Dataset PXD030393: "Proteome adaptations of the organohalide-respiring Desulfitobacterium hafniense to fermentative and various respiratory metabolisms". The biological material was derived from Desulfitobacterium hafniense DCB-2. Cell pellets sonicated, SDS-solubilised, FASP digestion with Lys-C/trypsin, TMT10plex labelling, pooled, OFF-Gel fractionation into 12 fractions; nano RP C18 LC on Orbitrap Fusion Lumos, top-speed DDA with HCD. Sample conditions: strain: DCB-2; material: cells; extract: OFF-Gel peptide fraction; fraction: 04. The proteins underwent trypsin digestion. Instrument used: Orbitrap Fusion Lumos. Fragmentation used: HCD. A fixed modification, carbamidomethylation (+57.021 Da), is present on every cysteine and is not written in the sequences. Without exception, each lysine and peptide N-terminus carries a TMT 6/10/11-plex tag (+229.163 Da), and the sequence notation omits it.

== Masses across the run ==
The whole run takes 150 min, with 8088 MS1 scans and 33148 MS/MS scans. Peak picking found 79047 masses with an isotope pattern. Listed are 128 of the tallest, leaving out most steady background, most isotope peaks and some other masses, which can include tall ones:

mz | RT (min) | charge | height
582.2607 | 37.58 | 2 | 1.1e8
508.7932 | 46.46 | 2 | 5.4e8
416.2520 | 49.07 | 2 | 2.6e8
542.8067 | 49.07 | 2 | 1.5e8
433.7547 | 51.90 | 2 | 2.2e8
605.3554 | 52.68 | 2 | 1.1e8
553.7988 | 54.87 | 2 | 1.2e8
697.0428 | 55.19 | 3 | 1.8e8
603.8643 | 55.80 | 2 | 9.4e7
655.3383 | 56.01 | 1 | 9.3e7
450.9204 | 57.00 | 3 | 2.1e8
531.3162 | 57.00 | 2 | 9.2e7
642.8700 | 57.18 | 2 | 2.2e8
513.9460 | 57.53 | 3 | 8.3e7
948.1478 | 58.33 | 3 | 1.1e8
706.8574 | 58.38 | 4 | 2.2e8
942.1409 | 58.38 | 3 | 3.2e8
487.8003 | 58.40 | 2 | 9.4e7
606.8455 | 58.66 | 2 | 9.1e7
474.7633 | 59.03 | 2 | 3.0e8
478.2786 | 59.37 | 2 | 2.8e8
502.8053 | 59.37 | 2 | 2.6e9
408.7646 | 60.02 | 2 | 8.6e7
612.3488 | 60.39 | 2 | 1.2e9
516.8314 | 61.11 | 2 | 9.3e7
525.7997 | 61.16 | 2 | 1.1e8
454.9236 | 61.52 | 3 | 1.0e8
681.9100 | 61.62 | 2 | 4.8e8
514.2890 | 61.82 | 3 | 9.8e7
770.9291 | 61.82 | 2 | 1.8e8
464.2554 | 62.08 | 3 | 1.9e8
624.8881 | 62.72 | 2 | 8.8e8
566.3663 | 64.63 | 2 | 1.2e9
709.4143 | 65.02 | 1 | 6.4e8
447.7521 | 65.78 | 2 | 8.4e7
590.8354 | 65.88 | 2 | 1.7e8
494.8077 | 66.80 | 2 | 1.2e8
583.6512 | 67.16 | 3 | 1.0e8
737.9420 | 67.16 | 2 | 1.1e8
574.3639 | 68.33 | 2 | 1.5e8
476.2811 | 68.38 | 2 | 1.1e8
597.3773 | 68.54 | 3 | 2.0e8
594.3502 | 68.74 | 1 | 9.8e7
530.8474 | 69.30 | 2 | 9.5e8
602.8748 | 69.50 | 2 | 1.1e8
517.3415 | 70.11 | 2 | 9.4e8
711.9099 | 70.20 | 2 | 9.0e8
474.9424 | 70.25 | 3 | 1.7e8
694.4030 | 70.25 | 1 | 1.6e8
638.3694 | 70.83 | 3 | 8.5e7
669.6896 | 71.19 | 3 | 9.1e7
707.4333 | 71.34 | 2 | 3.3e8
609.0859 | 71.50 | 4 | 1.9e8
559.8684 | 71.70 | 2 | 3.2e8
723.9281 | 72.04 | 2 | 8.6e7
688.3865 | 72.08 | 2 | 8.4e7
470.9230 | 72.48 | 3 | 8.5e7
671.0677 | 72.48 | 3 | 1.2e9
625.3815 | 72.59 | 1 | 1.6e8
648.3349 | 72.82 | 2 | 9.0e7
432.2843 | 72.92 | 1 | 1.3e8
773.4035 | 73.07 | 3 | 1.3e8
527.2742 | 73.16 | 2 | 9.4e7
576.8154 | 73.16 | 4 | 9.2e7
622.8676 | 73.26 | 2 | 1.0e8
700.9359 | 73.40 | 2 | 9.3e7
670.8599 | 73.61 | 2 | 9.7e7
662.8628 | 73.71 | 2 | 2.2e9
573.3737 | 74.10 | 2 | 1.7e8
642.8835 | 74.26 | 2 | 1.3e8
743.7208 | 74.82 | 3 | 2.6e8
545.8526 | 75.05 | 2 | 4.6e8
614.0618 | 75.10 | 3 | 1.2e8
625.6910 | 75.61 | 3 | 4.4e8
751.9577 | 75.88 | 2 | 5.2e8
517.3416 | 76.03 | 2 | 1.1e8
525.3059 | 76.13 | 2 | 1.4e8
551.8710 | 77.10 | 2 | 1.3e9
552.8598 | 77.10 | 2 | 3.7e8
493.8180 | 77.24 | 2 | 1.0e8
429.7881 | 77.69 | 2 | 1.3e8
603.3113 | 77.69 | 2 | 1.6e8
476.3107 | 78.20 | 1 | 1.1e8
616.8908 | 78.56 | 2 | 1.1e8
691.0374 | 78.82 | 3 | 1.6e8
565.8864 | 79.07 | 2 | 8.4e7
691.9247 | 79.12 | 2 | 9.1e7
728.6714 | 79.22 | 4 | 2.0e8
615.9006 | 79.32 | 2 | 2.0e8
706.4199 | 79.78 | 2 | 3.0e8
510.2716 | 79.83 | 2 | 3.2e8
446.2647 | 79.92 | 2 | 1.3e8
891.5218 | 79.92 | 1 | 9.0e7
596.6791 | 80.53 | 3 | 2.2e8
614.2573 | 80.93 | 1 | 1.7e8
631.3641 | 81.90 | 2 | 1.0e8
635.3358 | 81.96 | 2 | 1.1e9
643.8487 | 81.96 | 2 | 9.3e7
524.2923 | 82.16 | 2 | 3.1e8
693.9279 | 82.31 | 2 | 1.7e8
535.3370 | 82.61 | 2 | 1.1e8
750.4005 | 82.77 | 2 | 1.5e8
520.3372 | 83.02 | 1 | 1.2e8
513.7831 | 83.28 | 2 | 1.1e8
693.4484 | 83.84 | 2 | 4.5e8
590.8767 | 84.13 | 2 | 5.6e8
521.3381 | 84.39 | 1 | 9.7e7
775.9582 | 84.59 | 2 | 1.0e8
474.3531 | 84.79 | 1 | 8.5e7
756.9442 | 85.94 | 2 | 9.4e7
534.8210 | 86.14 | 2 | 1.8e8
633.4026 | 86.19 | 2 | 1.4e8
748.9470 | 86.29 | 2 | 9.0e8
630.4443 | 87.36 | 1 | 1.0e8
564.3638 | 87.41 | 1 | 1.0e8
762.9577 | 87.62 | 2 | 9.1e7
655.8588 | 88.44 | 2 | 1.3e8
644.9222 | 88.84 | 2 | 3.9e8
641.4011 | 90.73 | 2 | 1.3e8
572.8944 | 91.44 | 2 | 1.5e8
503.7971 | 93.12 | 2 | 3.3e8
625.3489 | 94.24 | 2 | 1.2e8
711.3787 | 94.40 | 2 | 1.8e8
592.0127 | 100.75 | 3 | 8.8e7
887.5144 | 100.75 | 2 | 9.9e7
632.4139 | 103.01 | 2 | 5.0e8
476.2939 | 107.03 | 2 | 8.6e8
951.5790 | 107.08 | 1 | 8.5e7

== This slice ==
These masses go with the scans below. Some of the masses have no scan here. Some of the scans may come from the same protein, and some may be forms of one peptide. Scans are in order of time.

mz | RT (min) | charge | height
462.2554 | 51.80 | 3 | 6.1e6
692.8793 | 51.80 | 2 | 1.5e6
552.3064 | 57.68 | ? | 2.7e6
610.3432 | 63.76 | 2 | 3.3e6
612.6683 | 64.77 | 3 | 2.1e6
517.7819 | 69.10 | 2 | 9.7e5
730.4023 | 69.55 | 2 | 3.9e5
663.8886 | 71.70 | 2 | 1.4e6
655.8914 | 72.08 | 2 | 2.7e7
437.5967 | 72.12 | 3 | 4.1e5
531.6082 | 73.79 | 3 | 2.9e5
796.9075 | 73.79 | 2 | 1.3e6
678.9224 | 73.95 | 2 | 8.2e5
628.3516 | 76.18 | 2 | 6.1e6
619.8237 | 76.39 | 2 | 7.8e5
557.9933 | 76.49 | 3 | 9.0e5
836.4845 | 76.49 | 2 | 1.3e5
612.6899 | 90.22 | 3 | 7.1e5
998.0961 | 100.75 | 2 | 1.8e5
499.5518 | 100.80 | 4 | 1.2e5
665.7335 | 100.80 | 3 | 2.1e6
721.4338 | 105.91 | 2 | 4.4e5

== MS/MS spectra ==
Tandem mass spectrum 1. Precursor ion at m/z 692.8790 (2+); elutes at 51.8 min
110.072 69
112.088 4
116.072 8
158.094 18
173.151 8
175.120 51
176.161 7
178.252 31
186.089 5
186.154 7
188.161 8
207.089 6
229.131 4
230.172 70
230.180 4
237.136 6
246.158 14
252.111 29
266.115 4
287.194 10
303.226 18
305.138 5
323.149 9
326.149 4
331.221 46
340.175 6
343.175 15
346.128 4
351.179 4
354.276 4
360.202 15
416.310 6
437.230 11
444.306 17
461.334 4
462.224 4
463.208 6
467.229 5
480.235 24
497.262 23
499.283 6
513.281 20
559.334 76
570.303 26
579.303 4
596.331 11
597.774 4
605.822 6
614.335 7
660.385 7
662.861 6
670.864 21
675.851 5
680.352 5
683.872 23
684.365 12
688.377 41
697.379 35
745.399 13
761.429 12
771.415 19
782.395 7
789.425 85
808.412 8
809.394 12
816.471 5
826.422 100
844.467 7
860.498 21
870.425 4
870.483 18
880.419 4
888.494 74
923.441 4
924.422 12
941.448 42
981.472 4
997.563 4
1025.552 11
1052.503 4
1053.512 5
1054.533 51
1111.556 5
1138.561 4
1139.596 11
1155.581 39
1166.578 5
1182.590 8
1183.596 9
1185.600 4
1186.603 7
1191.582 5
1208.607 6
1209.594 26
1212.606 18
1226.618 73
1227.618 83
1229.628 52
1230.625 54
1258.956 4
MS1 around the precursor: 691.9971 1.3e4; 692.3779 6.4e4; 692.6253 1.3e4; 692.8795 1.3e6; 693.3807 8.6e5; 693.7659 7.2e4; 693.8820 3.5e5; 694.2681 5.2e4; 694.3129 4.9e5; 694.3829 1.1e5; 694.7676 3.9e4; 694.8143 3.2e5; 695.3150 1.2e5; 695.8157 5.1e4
Ions assigned: 175.120 [y1 +R] | 246.158 [y2 +A] | 360.202 [y3 +N] | 497.262 [y4 +H] | 596.331 [y5 +V] | 697.379 [y6 +T] | 826.422 [y7 +E] | 941.448 [y8 +D] | 1054.533 [y9 +I] | 331.221 [b1 +T] | 444.306 [b2 +I] | 559.334 [b3 +D] | 688.377 [b4 +E] | 789.425 [b5 +T] | 888.494 [b6 +V] | 1025.552 [b7 +H] | 513.281 [b7²⁺] | 1139.596 [b8 +N] | 570.303 [b8²⁺] | 605.822 [b9²⁺ +A] | 158.094 [y1-NH3] | 229.131 [y2-NH3] | 343.175 [y3-NH3] | 480.235 [y4-NH3] | 579.303 [y5-NH3] | 680.352 [y6-NH3] | 808.412 [y7-H2O] | 809.394 [y7-NH3] | 923.441 [y8-H2O] | 924.422 [y8-NH3] | 462.224 [y8-H2O²⁺] | 771.415 [b5-H2O] | 870.483 [b6-H2O] | 303.226 [a1] | 416.310 [a2] | 660.385 [a4] | 761.429 [a5] | 860.498 [a6] | 997.563 [a7] | 683.872 [p-H2O²⁺] | 684.365 [p-NH3²⁺] | 186.089 [internal-NA] | 237.136 [internal-VH] | 252.111 [internal-HN] | 323.149 [internal-HNA] | 346.128 [internal-DET] | 351.179 [internal-VHN] | 467.229 [internal-ETVH] | 110.072 [imm(H)] | 112.088 [imm(R-NH3)] | 230.172 [intact tag]
Suggested sequence: TIDETVHNAR
Chance of being right: 0.99
Source protein: Cupin 2 conserved barrel domain protein (Dhaf_0788, B8FWW6)

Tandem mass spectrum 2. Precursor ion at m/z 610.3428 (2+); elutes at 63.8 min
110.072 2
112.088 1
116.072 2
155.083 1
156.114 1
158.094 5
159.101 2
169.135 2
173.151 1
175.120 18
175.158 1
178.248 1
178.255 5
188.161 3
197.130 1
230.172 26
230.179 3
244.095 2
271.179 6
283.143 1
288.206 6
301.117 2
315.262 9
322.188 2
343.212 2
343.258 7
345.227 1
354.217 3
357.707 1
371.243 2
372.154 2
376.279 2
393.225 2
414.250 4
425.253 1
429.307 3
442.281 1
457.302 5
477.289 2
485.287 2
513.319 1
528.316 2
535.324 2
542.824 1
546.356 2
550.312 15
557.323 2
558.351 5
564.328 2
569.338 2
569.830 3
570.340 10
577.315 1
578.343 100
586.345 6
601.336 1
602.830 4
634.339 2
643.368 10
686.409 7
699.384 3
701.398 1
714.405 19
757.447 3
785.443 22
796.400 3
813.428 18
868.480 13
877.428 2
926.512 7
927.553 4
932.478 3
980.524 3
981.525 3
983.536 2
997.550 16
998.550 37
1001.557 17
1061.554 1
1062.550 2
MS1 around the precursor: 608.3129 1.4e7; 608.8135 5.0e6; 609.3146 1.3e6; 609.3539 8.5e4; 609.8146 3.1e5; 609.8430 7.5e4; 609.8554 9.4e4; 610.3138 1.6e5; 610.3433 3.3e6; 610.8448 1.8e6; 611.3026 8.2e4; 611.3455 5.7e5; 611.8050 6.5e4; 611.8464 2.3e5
Ions assigned: 175.120 [y1 +R] | 288.206 [y2 +I] | 577.315 [y5 +AAM[Oxidation]] | 634.339 [y6 +G] | 877.428 [y8 +NE] | 343.258 [b1 +I] | 457.302 [b2 +N] | 586.345 [b3 +E] | 643.368 [b4 +G] | 714.405 [b5 +A] | 785.443 [b6 +A] | 932.478 [b7 +M[Oxidation]] | 158.094 [y1-NH3] | 271.179 [y2-NH3] | 371.243 [y3-CH4SO] | 442.281 [y4-CH4SO] | 513.319 [y5-CH4SO] | 570.340 [y6-CH4SO] | 699.384 [y7-CH4SO] | 813.428 [y8-CH4SO] | 868.480 [b7-CH4SO] | 315.262 [a1] | 429.307 [a2] | 558.351 [a3] | 686.409 [a5] | 757.447 [a6] | 578.343 [p-CH4SO²⁺] | 601.336 [p-H2O²⁺] | 301.117 [internal-NEG] | 372.154 [internal-NEGA] | 112.088 [imm(R-NH3)] | 230.172 [intact tag]
Suggested sequence: INEGAAM[Oxidation]IR
Chance of being right: 0.99
Source protein: Pyridoxal 5'-phosphate synthase subunit PdxS (pdxS, B8FZR3)

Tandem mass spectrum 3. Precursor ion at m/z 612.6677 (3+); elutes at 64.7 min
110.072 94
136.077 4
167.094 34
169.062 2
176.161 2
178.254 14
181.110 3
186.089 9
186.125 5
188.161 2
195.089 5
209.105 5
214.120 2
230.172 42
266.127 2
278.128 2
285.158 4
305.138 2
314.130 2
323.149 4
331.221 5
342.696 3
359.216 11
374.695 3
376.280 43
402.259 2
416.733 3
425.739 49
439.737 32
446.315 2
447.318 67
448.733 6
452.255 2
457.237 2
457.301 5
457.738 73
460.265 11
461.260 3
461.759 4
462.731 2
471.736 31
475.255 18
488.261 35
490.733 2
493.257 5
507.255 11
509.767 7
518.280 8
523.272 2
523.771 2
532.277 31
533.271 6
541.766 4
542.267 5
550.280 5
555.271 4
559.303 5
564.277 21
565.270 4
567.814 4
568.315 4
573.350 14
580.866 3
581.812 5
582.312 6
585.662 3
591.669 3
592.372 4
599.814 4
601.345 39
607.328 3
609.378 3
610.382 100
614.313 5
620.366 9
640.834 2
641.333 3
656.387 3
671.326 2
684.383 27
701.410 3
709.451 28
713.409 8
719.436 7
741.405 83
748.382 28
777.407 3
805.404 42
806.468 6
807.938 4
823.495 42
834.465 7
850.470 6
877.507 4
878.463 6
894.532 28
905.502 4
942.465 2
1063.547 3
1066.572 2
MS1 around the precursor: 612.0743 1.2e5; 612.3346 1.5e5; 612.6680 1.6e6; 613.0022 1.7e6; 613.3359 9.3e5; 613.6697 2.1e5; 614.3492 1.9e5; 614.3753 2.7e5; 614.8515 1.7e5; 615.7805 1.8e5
Ions assigned: 376.280 [y1 +K] | 447.318 [y2 +A] | 610.382 [y3 +Y] | 709.451 [y4 +V] | 823.495 [y5 +N] | 894.532 [y6 +A] | 359.216 [b1 +E] | 488.261 [b2 +E] | 601.345 [b3 +L] | 748.382 [b4 +M[Oxidation]] | 805.404 [b5 +G] | 942.465 [b6 +H] | 471.736 [b6²⁺] | 507.255 [b7²⁺ +A] | 564.277 [b8²⁺ +N] | 592.372 [y3-H2O] | 806.468 [y5-NH3] | 877.507 [y6-NH3] | 684.383 [b4-CH4SO] | 741.405 [b5-CH4SO] | 878.463 [b6-CH4SO] | 462.731 [b6-H2O²⁺] | 1063.547 [b8-CH4SO] | 555.271 [b8-H2O²⁺] | 331.221 [a1] | 460.265 [a2] | 573.350 [a3] | 777.407 [a5] | 167.094 [internal-GH-CO] | 181.110 [internal-HA-CO] | 186.089 [internal-AN] | 186.125 [internal-NV-CO] | 195.089 [internal-GH] | 209.105 [internal-HA] | 214.120 [internal-NV] | 266.127 [internal-GHA] | 285.158 [internal-ANV] | 323.149 [internal-HAN] | 110.072 [imm(H)] | 136.077 [imm(Y)] | 230.172 [intact tag]
Suggested sequence: EELM[Oxidation]GHANVYAK
Chance of being right: 0.99
Source protein: Cupin 2 conserved barrel domain protein (Dhaf_0788, B8FWW6)

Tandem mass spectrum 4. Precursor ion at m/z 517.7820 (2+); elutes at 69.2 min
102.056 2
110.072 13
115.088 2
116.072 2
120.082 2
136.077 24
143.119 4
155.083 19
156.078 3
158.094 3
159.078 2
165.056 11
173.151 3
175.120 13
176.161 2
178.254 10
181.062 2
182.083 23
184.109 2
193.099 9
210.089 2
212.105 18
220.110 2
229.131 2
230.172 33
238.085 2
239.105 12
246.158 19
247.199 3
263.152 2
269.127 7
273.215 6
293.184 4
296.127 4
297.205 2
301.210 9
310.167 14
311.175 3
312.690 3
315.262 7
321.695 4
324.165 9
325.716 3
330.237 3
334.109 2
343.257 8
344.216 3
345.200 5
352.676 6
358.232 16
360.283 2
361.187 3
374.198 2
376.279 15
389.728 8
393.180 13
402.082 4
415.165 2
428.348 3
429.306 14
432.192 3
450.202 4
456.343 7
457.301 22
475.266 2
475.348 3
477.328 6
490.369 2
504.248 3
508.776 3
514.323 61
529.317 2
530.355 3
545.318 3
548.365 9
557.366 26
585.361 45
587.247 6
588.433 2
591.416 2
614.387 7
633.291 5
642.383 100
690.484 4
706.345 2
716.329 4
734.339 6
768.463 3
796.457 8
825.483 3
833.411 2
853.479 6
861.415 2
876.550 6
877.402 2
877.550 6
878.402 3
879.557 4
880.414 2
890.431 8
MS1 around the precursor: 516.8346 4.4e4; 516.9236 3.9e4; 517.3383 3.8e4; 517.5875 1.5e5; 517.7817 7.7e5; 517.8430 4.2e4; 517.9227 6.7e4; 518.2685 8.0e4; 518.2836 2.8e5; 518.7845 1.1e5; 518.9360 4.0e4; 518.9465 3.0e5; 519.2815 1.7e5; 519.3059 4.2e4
Ions assigned: 182.083 [y1 +Y] | 239.105 [y2 +G] | 296.127 [y3 +G] | 393.180 [y4 +P] | 450.202 [y5 +G] | 301.210 [b1 +A] | 358.232 [b2 +G] | 457.301 [b3 +V] | 514.323 [b4 +G] | 585.361 [b5 +A] | 642.383 [b6 +G] | 796.457 [b8 +PG] | 853.479 [b9 +G] | 273.215 [a1] | 330.237 [a2] | 429.306 [a3] | 557.366 [a5] | 614.387 [a6] | 768.463 [a8] | 825.483 [a9] | 508.776 [p-H2O²⁺] | 155.083 [internal-GP] | 212.105 [internal-GPG] | 269.127 [internal-GPGG] | 136.077 [imm(Y)] | 230.172 [intact tag]
Suggested sequence: AGVGAGPGGY
Chance of being right: 0.99
Source protein: Nickel-dependent hydrogenase large subunit (Dhaf_3270, B8G2D8)

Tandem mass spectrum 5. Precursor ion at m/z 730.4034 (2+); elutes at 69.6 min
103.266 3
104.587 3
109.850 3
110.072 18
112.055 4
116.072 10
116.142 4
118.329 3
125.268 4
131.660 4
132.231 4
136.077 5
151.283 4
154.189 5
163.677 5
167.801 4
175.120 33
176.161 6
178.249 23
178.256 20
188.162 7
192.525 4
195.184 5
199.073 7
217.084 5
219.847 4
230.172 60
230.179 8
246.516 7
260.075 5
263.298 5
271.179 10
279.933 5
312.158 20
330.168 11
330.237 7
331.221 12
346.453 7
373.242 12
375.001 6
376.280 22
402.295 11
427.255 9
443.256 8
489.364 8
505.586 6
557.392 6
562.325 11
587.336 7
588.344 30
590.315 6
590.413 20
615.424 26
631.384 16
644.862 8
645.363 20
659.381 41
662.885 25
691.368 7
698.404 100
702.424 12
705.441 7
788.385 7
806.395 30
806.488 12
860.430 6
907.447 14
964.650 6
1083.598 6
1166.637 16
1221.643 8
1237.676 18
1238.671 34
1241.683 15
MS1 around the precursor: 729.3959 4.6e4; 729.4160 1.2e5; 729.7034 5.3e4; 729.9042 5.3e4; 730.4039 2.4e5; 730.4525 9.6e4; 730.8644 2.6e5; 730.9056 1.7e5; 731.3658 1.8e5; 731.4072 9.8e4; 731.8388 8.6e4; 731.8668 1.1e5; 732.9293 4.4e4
Ions assigned: 376.280 [y1 +K] | 489.364 [y2 +L] | 590.413 [y3 +T] | 705.441 [y4 +D] | 806.488 [y5 +T] | 1083.598 [y7 +NY] | 427.255 [b2-CH4SO] | 590.315 [b3-CH4SO] | 691.368 [b4-CH4SO] | 806.395 [b5-CH4SO] | 907.447 [b6-CH4SO] | 698.404 [p-CH4SO²⁺] | 136.077 [imm(Y)] | 230.172 [intact tag]
Suggested sequence: M[Oxidation]NYTDTLK
Chance of being right: 0.90
Source protein: AAA ATPase (Dhaf_2042, B8FRU1)

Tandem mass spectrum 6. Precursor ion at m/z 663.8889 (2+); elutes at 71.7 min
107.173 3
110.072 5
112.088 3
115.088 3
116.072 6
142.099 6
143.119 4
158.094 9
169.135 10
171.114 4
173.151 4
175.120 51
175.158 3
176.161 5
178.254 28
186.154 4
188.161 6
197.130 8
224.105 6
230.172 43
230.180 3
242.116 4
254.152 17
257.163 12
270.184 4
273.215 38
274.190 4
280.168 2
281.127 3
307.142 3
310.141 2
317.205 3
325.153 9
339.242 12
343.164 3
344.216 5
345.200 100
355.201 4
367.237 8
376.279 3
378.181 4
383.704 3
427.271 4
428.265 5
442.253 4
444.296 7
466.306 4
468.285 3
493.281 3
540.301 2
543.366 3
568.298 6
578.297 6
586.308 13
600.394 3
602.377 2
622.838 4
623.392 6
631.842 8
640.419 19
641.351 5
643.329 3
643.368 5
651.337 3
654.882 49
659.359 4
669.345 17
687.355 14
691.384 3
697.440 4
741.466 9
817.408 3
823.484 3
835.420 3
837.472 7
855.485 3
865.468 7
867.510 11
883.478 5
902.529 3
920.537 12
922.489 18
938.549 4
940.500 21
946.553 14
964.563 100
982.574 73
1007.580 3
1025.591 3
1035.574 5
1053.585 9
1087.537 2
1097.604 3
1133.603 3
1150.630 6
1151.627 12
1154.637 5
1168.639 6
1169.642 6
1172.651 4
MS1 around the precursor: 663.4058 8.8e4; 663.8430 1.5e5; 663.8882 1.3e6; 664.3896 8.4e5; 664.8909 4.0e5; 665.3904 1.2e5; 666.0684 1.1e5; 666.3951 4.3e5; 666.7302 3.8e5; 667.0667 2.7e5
Ions assigned: 175.120 [y1 +R] | 274.190 [y2 +V] | 444.296 [y4 +GI] | 543.366 [y5 +V] | 640.419 [y6 +P] | 741.466 [y7 +T] | 982.574 [y9 +P[Oxidation]Q] | 345.200 [b1 +D] | 586.308 [b3 +P[Oxidation]Q] | 687.355 [b4 +T] | 883.478 [b6 +PV] | 940.500 [b7 +G] | 1053.585 [b8 +I] | 158.094 [y1-NH3] | 257.163 [y2-NH3] | 427.271 [y4-NH3] | 623.392 [y6-NH3] | 964.563 [y9-H2O] | 568.298 [b3-H2O] | 669.345 [b4-H2O] | 865.468 [b6-H2O] | 922.489 [b7-H2O] | 1035.574 [b8-H2O] | 317.205 [a1] | 659.359 [a4] | 855.485 [a6] | 1025.591 [a8] | 654.882 [p-H2O²⁺] | 143.119 [internal-GI-CO] | 169.135 [internal-PV-CO] | 171.114 [internal-GI] | 197.130 [internal-PV] | 242.116 [internal-P[Oxidation]Q] | 254.152 [internal-PVG] | 270.184 [internal-VGI] | 325.153 [internal-P[Oxidation]QT-H2O] | 343.164 [internal-P[Oxidation]QT] | 355.201 [internal-TPVG] | 367.237 [internal-PVGI] | 466.306 [internal-PVGIV] | 112.088 [imm(R-NH3)] | 230.172 [intact tag]
Suggested sequence: DP[Oxidation]QTPVGIVR
Chance of being right: 0.30
Alternative assignments: something unlisted, probability 0.70
Source protein: Precorrin-3B C17-methyltransferase (Dhaf_1300, B8G238), if the peptide is right

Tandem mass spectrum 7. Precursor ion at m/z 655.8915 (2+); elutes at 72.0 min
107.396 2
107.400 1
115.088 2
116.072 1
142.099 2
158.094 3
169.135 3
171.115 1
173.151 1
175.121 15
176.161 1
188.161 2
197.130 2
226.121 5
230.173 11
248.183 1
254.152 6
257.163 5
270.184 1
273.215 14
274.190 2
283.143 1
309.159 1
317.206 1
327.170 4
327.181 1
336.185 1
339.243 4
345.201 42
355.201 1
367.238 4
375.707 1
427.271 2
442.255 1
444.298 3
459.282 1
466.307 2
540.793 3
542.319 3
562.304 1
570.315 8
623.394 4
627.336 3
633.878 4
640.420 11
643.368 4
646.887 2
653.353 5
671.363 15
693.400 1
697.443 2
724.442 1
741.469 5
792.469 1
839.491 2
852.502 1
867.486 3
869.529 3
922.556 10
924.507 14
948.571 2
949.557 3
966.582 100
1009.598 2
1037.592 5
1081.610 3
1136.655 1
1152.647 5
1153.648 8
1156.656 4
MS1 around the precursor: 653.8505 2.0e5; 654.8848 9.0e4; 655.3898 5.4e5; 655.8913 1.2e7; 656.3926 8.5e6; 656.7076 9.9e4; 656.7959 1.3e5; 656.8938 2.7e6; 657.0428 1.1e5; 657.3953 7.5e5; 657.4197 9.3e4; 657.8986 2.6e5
Ions assigned: 175.121 [y1 +R] | 274.190 [y2 +V] | 444.298 [y4 +GI] | 640.420 [y6 +PV] | 741.469 [y7 +T] | 869.529 [y8 +Q] | 966.582 [y9 +P] | 345.201 [b1 +D] | 442.255 [b2 +P] | 570.315 [b3 +Q] | 671.363 [b4 +T] | 867.486 [b6 +PV] | 924.507 [b7 +G] | 1037.592 [b8 +I] | 1136.655 [b9 +V] | 158.094 [y1-NH3] | 257.163 [y2-NH3] | 427.271 [y4-NH3] | 623.394 [y6-NH3] | 724.442 [y7-NH3] | 852.502 [y8-NH3] | 948.571 [y9-H2O] | 949.557 [y9-NH3] | 653.353 [b4-H2O] | 317.206 [a1] | 542.319 [a3] | 643.368 [a4] | 839.491 [a6] | 1009.598 [a8] | 646.887 [p-H2O²⁺] | 169.135 [internal-PV-CO] | 171.115 [internal-GI] | 197.130 [internal-PV] | 226.121 [internal-PQ] | 254.152 [internal-PVG] | 270.184 [internal-VGI] | 309.159 [internal-PQT-H2O] | 327.170 [internal-PQT] | 355.201 [internal-TPVG] | 367.238 [internal-PVGI] | 466.307 [internal-PVGIV] | 230.173 [intact tag]
Suggested sequence: DPQTPVGIVR
Chance of being right: 0.99
Source protein: Precorrin-3B C17-methyltransferase (Dhaf_1300, B8G238)

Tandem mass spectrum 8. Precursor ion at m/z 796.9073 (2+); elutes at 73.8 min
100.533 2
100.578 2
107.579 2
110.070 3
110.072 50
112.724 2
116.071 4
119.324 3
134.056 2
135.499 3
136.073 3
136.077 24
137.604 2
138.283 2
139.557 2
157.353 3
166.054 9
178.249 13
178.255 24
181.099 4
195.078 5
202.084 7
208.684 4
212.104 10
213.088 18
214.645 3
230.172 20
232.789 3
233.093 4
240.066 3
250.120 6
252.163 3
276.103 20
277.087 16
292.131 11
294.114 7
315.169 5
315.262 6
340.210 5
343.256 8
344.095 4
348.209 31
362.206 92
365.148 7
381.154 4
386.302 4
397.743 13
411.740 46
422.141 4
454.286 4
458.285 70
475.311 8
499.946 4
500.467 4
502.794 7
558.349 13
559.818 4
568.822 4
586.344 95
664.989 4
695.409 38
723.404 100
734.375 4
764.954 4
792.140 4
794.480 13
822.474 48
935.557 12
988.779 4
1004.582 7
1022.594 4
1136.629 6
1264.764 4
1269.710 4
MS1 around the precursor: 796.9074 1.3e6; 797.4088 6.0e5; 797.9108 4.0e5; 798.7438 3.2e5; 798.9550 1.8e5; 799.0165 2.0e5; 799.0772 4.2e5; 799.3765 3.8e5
Ions assigned: 166.054 [y1 +M[Oxidation]] | 294.114 [y2 +Q] | 343.256 [b1 +I] | 458.285 [b2 +D] | 586.344 [b3 +Q] | 723.404 [b4 +H] | 822.474 [b5 +V] | 411.740 [b5²⁺] | 935.557 [b6 +I] | 1022.594 [b7 +S] | 1136.629 [b8 +N] | 568.822 [b8²⁺] | 276.103 [y2-H2O] | 277.087 [y2-NH3] | 1004.582 [b7-H2O] | 502.794 [b7-H2O²⁺] | 559.818 [b8-H2O²⁺] | 315.262 [a1] | 558.349 [a3] | 695.409 [a4] | 794.480 [a5] | 202.084 [internal-SN] | 292.131 [internal-YQ] | 315.169 [internal-ISN] | 365.148 [internal-SNY] | 381.154 [internal-DQH] | 110.072 [imm(H)] | 136.077 [imm(Y)] | 230.172 [intact tag]
Suggested sequence: IDQHVISNYQM[Oxidation]
Chance of being right: 0.99
Source protein: Nickel-dependent hydrogenase large subunit (Dhaf_3270, B8G2D8)

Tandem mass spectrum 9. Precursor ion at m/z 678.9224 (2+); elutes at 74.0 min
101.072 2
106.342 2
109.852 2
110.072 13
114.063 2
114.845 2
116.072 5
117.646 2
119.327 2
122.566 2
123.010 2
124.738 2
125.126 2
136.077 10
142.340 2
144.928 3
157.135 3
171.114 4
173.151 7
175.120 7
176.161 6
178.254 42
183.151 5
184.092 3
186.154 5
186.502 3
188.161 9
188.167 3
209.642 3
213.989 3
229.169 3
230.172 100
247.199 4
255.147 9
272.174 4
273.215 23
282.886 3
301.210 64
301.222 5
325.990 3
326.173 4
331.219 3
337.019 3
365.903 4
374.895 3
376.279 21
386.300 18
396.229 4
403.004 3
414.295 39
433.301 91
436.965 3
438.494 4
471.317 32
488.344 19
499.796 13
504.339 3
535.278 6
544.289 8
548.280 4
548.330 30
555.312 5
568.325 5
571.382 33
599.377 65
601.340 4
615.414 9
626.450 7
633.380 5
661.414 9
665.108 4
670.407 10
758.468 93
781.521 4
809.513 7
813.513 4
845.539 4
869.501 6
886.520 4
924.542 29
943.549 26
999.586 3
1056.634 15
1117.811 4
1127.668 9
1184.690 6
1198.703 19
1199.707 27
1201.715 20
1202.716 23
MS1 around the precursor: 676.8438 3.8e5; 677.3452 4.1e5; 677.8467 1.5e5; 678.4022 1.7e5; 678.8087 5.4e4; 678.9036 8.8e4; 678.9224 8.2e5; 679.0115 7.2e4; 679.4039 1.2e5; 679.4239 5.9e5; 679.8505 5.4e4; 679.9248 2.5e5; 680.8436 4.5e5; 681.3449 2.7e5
Ions assigned: 376.279 [y1 +K] | 433.301 [y2 +G] | 548.330 [y3 +D] | 661.414 [y4 +I] | 758.468 [y5 +P] | 886.520 [y6 +Q] | 943.549 [y7 +G] | 1056.634 [y8 +L] | 301.210 [b1 +A] | 414.295 [b2 +L] | 471.317 [b3 +G] | 599.377 [b4 +Q] | 809.513 [b6 +PI] | 924.542 [b7 +D] | 869.501 [y6-NH3] | 273.215 [a1] | 386.300 [a2] | 571.382 [a4] | 781.521 [a6] | 670.407 [p-NH3²⁺] | 171.114 [internal-LG] | 326.173 [internal-PID] | 396.229 [internal-LGQP] | 101.072 [imm(Q)] | 230.172 [intact tag]
Suggested sequence: ALGQPIDGK
Chance of being right: 0.99
Source protein: ATP synthase subunit alpha (atpA, B8FZ36)

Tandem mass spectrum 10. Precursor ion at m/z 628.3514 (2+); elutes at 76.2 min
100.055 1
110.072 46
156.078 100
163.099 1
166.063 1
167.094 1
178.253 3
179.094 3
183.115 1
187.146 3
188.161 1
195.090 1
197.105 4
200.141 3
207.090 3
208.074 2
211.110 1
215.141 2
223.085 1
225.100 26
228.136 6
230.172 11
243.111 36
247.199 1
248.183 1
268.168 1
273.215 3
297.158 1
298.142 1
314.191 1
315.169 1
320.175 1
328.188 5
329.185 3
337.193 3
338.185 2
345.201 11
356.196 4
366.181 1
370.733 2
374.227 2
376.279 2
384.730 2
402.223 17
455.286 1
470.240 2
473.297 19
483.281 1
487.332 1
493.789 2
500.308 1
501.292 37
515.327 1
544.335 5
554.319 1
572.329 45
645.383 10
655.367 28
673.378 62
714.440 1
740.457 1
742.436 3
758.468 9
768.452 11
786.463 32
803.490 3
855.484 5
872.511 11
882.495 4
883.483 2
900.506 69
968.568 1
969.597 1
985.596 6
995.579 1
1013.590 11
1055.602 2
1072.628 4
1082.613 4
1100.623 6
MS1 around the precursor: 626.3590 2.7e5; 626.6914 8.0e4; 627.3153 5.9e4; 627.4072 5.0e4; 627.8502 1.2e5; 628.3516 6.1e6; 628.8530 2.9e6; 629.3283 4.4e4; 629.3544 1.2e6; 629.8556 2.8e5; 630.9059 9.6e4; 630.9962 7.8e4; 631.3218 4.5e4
Ions assigned: 156.078 [y1 +H] | 243.111 [y2 +S] | 356.196 [y3 +L] | 470.240 [y4 +N] | 345.201 [b1 +D] | 402.223 [b2 +G] | 501.292 [b3 +V] | 572.329 [b4 +A] | 673.378 [b5 +T] | 786.463 [b6 +L] | 900.506 [b7 +N] | 1013.590 [b8 +L] | 1100.623 [b9 +S] | 225.100 [y2-H2O] | 338.185 [y3-H2O] | 483.281 [b3-H2O] | 554.319 [b4-H2O] | 655.367 [b5-H2O] | 768.452 [b6-H2O] | 882.495 [b7-H2O] | 883.483 [b7-NH3] | 995.579 [b8-H2O] | 1082.613 [b9-H2O] | 374.227 [a2] | 473.297 [a3] | 544.335 [a4] | 645.383 [a5] | 758.468 [a6] | 872.511 [a7] | 985.596 [a8] | 1072.628 [a9] | 187.146 [internal-TL-CO] | 200.141 [internal-LN-CO] | 215.141 [internal-TL] | 228.136 [internal-LN] | 297.158 [internal-NLS-H2O] | 315.169 [internal-NLS] | 329.185 [internal-TLN] | 110.072 [imm(H)] | 230.172 [intact tag]
Suggested sequence: DGVATLNLSH
Chance of being right: 0.99
Source protein: Spore germination protein-like protein (Dhaf_4218, B8FTY3)

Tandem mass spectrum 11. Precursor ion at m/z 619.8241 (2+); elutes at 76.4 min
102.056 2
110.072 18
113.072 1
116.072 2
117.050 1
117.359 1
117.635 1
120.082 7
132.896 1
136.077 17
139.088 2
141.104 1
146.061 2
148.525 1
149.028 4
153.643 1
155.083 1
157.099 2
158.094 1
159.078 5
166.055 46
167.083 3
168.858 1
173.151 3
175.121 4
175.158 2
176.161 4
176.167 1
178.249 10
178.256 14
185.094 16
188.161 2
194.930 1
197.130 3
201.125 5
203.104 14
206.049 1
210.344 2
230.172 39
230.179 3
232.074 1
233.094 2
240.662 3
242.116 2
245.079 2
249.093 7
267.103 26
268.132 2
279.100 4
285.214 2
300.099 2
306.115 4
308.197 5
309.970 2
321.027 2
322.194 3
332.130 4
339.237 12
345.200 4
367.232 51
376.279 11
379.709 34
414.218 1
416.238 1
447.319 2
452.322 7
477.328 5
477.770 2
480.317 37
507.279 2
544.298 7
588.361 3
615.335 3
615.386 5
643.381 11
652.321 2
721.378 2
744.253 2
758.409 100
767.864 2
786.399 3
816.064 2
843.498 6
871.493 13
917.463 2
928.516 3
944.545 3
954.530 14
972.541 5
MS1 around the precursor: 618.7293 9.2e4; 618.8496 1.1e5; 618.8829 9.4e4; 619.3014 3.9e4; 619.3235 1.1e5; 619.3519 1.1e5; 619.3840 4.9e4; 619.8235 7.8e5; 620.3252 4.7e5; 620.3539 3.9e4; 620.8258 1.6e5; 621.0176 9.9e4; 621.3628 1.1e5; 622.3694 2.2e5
Ions assigned: 166.055 [y1 +M[Oxidation]] | 267.103 [y2 +T] | 367.232 [b1 +H] | 480.317 [b2 +L] | 643.381 [b3 +Y] | 758.409 [b4 +D] | 379.709 [b4²⁺] | 871.493 [b5 +L] | 972.541 [b6 +T] | 102.056 [y1-CH4SO] | 203.104 [y2-CH4SO] | 249.093 [y2-H2O] | 954.530 [b6-H2O] | 477.770 [b6-H2O²⁺] | 339.237 [a1] | 452.322 [a2] | 615.386 [a3] | 843.498 [a5] | 944.545 [a6] | 279.100 [internal-YD] | 110.072 [imm(H)] | 136.077 [imm(Y)] | 230.172 [intact tag]
Suggested sequence: HLYDLTTM[Oxidation]
Chance of being right: 0.99
Source protein: Nucleotidyl transferase AbiEii/AbiGii toxin family protein (Dhaf_4654, B8FXQ0)

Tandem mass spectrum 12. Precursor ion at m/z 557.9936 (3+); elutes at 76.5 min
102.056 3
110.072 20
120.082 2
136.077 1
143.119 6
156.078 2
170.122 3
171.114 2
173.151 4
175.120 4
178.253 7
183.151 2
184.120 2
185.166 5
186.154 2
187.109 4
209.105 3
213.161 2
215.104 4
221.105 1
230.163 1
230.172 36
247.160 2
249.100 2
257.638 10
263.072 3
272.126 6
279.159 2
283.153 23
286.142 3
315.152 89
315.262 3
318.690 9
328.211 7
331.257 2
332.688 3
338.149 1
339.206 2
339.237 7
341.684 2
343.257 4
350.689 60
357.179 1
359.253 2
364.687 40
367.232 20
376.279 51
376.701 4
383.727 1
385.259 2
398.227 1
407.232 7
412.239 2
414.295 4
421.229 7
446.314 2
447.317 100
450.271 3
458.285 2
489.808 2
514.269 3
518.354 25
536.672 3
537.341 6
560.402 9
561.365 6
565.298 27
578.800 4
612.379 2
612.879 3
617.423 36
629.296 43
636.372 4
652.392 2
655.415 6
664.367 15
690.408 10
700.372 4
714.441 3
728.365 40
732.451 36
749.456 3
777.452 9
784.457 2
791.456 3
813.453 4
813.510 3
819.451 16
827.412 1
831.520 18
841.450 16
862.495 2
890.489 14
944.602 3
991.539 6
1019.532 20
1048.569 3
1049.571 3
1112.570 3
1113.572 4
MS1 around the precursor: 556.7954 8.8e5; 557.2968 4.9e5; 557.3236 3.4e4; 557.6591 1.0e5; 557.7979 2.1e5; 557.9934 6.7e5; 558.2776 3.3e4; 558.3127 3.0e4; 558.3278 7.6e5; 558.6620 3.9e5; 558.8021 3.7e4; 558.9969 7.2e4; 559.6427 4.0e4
Ions assigned: 376.279 [y1 +K] | 447.317 [y2 +A] | 560.402 [y3 +L] | 617.423 [y4 +G] | 732.451 [y5 +D] | 831.520 [y6 +V] | 944.602 [y7 +I] | 367.232 [b1 +H] | 184.120 [b1²⁺] | 514.269 [b2 +M[Oxidation]] | 257.638 [b2²⁺] | 629.296 [b3 +D] | 315.152 [b3²⁺] | 728.365 [b4 +V] | 364.687 [b4²⁺] | 841.450 [b5 +I] | 421.229 [b5²⁺] | 1112.570 [b8 +VDG] | 359.253 [y1-NH3] | 714.441 [y5-H2O] | 813.510 [y6-H2O] | 450.271 [b2-CH4SO] | 565.298 [b3-CH4SO] | 664.367 [b4-CH4SO] | 777.452 [b5-CH4SO] | 1048.569 [b8-CH4SO] | 339.237 [a1] | 700.372 [a4] | 813.453 [a5] | 143.119 [internal-GL-CO] | 171.114 [internal-GL] | 185.166 [internal-VI-CO] | 187.109 [internal-DV-CO] | 213.161 [internal-VI] | 215.104 [internal-DV] | 263.072 [internal-M[Oxidation]D] | 272.126 [internal-VDG] | 286.142 [internal-DGL] | 357.179 [internal-DGLA] | 110.072 [imm(H)] | 230.172 [intact tag] | 1049.571 [b8-CH4SO isotope] | 1113.572 [b8 isotope]
Suggested sequence: HM[Oxidation]DVIVDGLAK
Chance of being right: 0.99
Source protein: Tryptophanase (tnaA, B8FU74)

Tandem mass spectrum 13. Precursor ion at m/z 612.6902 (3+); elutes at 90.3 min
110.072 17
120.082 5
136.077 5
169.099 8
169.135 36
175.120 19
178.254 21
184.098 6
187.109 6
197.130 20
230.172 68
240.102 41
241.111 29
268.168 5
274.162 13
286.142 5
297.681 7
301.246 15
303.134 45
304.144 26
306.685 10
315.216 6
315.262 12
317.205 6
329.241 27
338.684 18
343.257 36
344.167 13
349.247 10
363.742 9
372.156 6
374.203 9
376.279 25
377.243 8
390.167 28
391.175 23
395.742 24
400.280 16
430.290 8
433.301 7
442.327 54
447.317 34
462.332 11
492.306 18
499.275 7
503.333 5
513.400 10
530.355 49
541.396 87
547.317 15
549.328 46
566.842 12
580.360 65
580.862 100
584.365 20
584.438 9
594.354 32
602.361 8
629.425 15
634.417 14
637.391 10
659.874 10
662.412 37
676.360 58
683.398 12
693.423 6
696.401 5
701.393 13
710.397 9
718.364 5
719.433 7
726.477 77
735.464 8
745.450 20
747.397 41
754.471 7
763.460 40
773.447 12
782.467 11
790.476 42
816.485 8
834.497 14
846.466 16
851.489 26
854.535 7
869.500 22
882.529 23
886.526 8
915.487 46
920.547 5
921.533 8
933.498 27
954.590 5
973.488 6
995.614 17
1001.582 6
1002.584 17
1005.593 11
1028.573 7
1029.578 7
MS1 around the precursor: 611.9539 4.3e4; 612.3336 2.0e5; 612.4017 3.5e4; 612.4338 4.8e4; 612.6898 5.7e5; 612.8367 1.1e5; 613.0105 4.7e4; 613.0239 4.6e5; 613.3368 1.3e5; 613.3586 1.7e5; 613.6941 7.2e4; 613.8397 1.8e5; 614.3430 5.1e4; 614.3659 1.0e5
Ions assigned: 376.279 [y1 +K] | 447.317 [y2 +A] | 594.354 [y3 +M[Oxidation]] | 297.681 [y3²⁺] | 693.423 [y4 +V] | 790.476 [y5 +P] | 395.742 [y5²⁺] | 400.280 [b2 +GI] | 547.317 [b3 +M[Oxidation]] | 676.360 [b4 +E] | 747.397 [b5 +A] | 846.466 [b6 +V] | 933.498 [b7 +S] | 430.290 [y2-NH3] | 530.355 [y3-CH4SO] | 629.425 [y4-CH4SO] | 726.477 [y5-CH4SO] | 773.447 [y5-NH3] | 363.742 [y5-CH4SO²⁺] | 683.398 [b5-CH4SO] | 782.467 [b6-CH4SO] | 869.500 [b7-CH4SO] | 915.487 [b7-H2O] | 1028.573 [b8-H2O] | 344.167 [internal-PVM[Oxidation]] | 230.172 [intact tag] | 1029.578 [b8-H2O isotope]
Suggested sequence: GIM[Oxidation]EAVSIPVM[Oxidation]AK
Chance of being right: 0.98
Source protein: Pyridoxal 5'-phosphate synthase subunit PdxS (pdxS, B8FZR3)

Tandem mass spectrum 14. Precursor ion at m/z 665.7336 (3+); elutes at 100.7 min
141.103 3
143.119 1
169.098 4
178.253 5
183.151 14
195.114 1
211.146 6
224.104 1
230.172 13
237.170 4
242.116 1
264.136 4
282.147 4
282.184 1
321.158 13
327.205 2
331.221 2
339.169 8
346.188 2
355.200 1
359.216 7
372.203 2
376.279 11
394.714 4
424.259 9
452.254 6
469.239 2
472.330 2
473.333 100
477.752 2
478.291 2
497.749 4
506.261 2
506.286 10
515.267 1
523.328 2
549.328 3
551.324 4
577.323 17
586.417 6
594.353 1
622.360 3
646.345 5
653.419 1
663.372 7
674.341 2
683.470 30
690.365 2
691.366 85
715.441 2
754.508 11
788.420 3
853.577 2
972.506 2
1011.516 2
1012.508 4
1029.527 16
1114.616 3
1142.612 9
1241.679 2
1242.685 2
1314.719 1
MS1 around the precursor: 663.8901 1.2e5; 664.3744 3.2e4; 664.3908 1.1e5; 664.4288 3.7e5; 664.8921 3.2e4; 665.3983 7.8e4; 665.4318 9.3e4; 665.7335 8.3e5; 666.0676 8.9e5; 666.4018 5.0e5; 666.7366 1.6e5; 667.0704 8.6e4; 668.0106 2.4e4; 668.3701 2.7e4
Ions assigned: 376.279 [y1 +K] | 473.333 [y2 +P] | 237.170 [y2²⁺] | 586.417 [y3 +L] | 683.470 [y4 +P] | 754.508 [y5 +A] | 853.577 [y6 +V] | 359.216 [b1 +E] | 506.286 [b2 +F] | 577.323 [b3 +A] | 691.366 [b4 +N] | 788.420 [b5 +P] | 972.506 [b7 +PS] | 1029.527 [b8 +G] | 1142.612 [b9 +L] | 1241.679 [b10 +V] | 674.341 [b4-NH3] | 1011.516 [b8-H2O] | 1012.508 [b8-NH3] | 331.221 [a1] | 478.291 [a2] | 549.328 [a3] | 663.372 [a4] | 1114.616 [a9] | 141.103 [internal-AP-CO] | 169.098 [internal-AP] | 183.151 [internal-PL-CO] | 195.114 [internal-PP] | 211.146 [internal-PL] | 224.104 [internal-PSG-H2O] | 242.116 [internal-PSG] | 264.136 [internal-PPS-H2O] | 282.147 [internal-PPS] | 282.184 [internal-APL] | 339.169 [internal-PPSG] | 355.200 [internal-PSGL] | 452.254 [internal-PPSGL] | 551.324 [internal-PPSGLV] | 230.172 [intact tag] | 1242.685 [b10 isotope]
Suggested sequence: EFANPPSGLVAPLPK
Chance of being right: 0.99
Source protein: Spore germination protein-like protein (Dhaf_4218, B8FTY3)

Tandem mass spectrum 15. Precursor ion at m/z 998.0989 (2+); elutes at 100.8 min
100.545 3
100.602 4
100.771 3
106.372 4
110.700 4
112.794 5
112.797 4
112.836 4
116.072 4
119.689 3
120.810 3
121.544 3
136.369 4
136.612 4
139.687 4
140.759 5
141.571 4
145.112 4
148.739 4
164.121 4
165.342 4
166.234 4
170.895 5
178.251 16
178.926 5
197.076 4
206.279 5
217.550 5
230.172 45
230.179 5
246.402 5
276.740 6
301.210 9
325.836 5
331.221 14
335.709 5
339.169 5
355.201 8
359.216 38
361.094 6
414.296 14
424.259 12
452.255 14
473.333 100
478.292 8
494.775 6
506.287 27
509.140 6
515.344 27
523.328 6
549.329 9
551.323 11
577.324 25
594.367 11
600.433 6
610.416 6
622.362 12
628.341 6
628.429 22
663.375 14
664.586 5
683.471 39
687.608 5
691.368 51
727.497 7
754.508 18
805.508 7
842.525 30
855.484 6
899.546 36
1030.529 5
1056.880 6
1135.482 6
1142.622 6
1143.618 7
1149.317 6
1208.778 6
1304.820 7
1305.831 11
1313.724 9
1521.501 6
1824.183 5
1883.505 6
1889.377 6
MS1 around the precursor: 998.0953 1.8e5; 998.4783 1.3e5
Same neutral mass as scan 14, at another charge and at about the same time. The peaks in common include that scan's b1, b2, b3, b4, b9, y2, y4 and y5.
Ions assigned: 473.333 [y2 +PK] | 683.471 [y4 +PL] | 754.508 [y5 +A] | 1304.820 [y11] | 359.216 [b1 +E] | 506.287 [b2 +F] | 577.324 [b3 +A] | 691.368 [b4 +N] | 1142.622 [b9] | 331.221 [a1] | 478.292 [a2] | 549.329 [a3] | 663.375 [a4] | 339.169 [internal-PPSG] | 355.201 [internal-PSGL] | 452.255 [internal-PPSGL] | 551.323 [internal-PPSGLV] | 230.172 [intact tag] | 1143.618 [b9 isotope] | 1305.831 [y11 isotope]
Suggested sequence: EFANPPSGLVAPLPK
Chance of being right: 0.99
Source protein: Spore germination protein-like protein (Dhaf_4218, B8FTY3)

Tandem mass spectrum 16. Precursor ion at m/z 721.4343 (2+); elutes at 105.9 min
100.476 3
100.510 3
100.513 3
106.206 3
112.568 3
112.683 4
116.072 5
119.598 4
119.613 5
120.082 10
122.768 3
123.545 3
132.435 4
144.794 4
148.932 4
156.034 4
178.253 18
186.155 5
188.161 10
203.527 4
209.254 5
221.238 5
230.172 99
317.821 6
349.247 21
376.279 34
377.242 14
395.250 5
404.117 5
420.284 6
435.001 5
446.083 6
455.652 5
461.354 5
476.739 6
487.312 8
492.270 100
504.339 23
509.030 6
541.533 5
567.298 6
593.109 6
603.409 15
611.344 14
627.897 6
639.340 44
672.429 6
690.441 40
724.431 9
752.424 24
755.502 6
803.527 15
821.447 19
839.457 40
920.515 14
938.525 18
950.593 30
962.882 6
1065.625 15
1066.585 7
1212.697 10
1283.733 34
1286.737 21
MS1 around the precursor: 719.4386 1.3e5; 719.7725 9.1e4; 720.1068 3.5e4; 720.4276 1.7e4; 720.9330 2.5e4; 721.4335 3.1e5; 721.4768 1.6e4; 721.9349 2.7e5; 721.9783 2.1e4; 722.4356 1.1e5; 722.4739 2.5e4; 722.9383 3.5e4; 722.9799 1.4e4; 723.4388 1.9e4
Ions assigned: 376.279 [y1 +K] | 504.339 [y2 +Q] | 603.409 [y3 +V] | 690.441 [y4 +S] | 803.527 [y5 +L] | 950.593 [y6 +F] | 1065.625 [y7 +D] | 377.242 [b1 +F] | 492.270 [b2 +D] | 639.340 [b3 +F] | 752.424 [b4 +L] | 839.457 [b5 +S] | 938.525 [b6 +V] | 1066.585 [b7 +Q] | 487.312 [y2-NH3] | 672.429 [y4-H2O] | 821.447 [b5-H2O] | 920.515 [b6-H2O] | 349.247 [a1] | 611.344 [a3] | 724.431 [a4] | 120.082 [imm(F)] | 230.172 [intact tag]
Suggested sequence: FDFLSVQK
Chance of being right: 0.99
Source protein: Chromosome partition protein Smc (smc, B8FRR8)

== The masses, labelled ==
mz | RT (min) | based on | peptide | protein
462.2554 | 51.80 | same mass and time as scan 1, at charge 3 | TIDETVHNAR | Cupin 2 conserved barrel domain protein (B8FWW6)
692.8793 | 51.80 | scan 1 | TIDETVHNAR | Cupin 2 conserved barrel domain protein (B8FWW6)
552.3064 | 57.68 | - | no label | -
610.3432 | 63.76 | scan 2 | INEGAAM[Oxidation]IR | pdxS
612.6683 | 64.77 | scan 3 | EELM[Oxidation]GHANVYAK | Cupin 2 conserved barrel domain protein (B8FWW6)
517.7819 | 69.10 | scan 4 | AGVGAGPGGY | Nickel-dependent hydrogenase large subunit (B8G2D8)
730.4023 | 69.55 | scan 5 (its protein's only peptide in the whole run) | M[Oxidation]NYTDTLK | AAA ATPase (B8FRU1) (rests on one peptide)
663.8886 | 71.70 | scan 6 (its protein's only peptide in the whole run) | DP[Oxidation]QTPVGIVR (only a guess) | Precorrin-3B C17-methyltransferase (B8G238), if the peptide is right (rests on one peptide)
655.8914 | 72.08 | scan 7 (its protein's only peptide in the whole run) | DPQTPVGIVR | Precorrin-3B C17-methyltransferase (B8G238) (rests on one peptide)
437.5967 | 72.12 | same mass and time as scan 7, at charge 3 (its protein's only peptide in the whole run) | DPQTPVGIVR | Precorrin-3B C17-methyltransferase (B8G238) (rests on one peptide)
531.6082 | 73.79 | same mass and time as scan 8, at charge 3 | IDQHVISNYQM[Oxidation] | Nickel-dependent hydrogenase large subunit (B8G2D8)
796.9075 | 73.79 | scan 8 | IDQHVISNYQM[Oxidation] | Nickel-dependent hydrogenase large subunit (B8G2D8)
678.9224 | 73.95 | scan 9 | ALGQPIDGK | atpA
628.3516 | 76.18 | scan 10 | DGVATLNLSH | Spore germination protein-like protein (B8FTY3)
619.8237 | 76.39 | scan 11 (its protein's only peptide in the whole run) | HLYDLTTM[Oxidation] | Nucleotidyl transferase AbiEii/AbiGii toxin family protein (B8FXQ0) (rests on one peptide)
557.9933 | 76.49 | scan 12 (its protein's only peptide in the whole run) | HM[Oxidation]DVIVDGLAK | tnaA (rests on one peptide)
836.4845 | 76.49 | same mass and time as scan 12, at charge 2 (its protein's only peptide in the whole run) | HM[Oxidation]DVIVDGLAK | tnaA (rests on one peptide)
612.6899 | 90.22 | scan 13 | GIM[Oxidation]EAVSIPVM[Oxidation]AK | pdxS
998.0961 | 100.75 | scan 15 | EFANPPSGLVAPLPK | Spore germination protein-like protein (B8FTY3)
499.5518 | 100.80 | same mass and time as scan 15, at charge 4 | EFANPPSGLVAPLPK | Spore germination protein-like protein (B8FTY3)
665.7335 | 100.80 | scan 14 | EFANPPSGLVAPLPK | Spore germination protein-like protein (B8FTY3)
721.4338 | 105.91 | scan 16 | FDFLSVQK | smc

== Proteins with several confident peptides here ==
- Scans 1 and 3: 2 peptides of Cupin 2 conserved barrel domain protein (Dhaf_0788, B8FWW6). These scans cover residues 5-14 and 29-40 of its 114 residues.
- Scans 2 and 13: 2 peptides of Pyridoxal 5'-phosphate synthase subunit PdxS (pdxS, B8FZR3). These scans cover residues 68-80 and 138-146 of its 291 residues.
- Scans 4 and 8: 2 peptides of Nickel-dependent hydrogenase large subunit (Dhaf_3270, B8G2D8). These scans cover residues 252-261 and 442-452 of its 517 residues.
- Scans 10, 14 and 15: 2 peptides of Spore germination protein-like protein (Dhaf_4218, B8FTY3). These scans cover residues 97-111 and 122-131 of its 195 residues.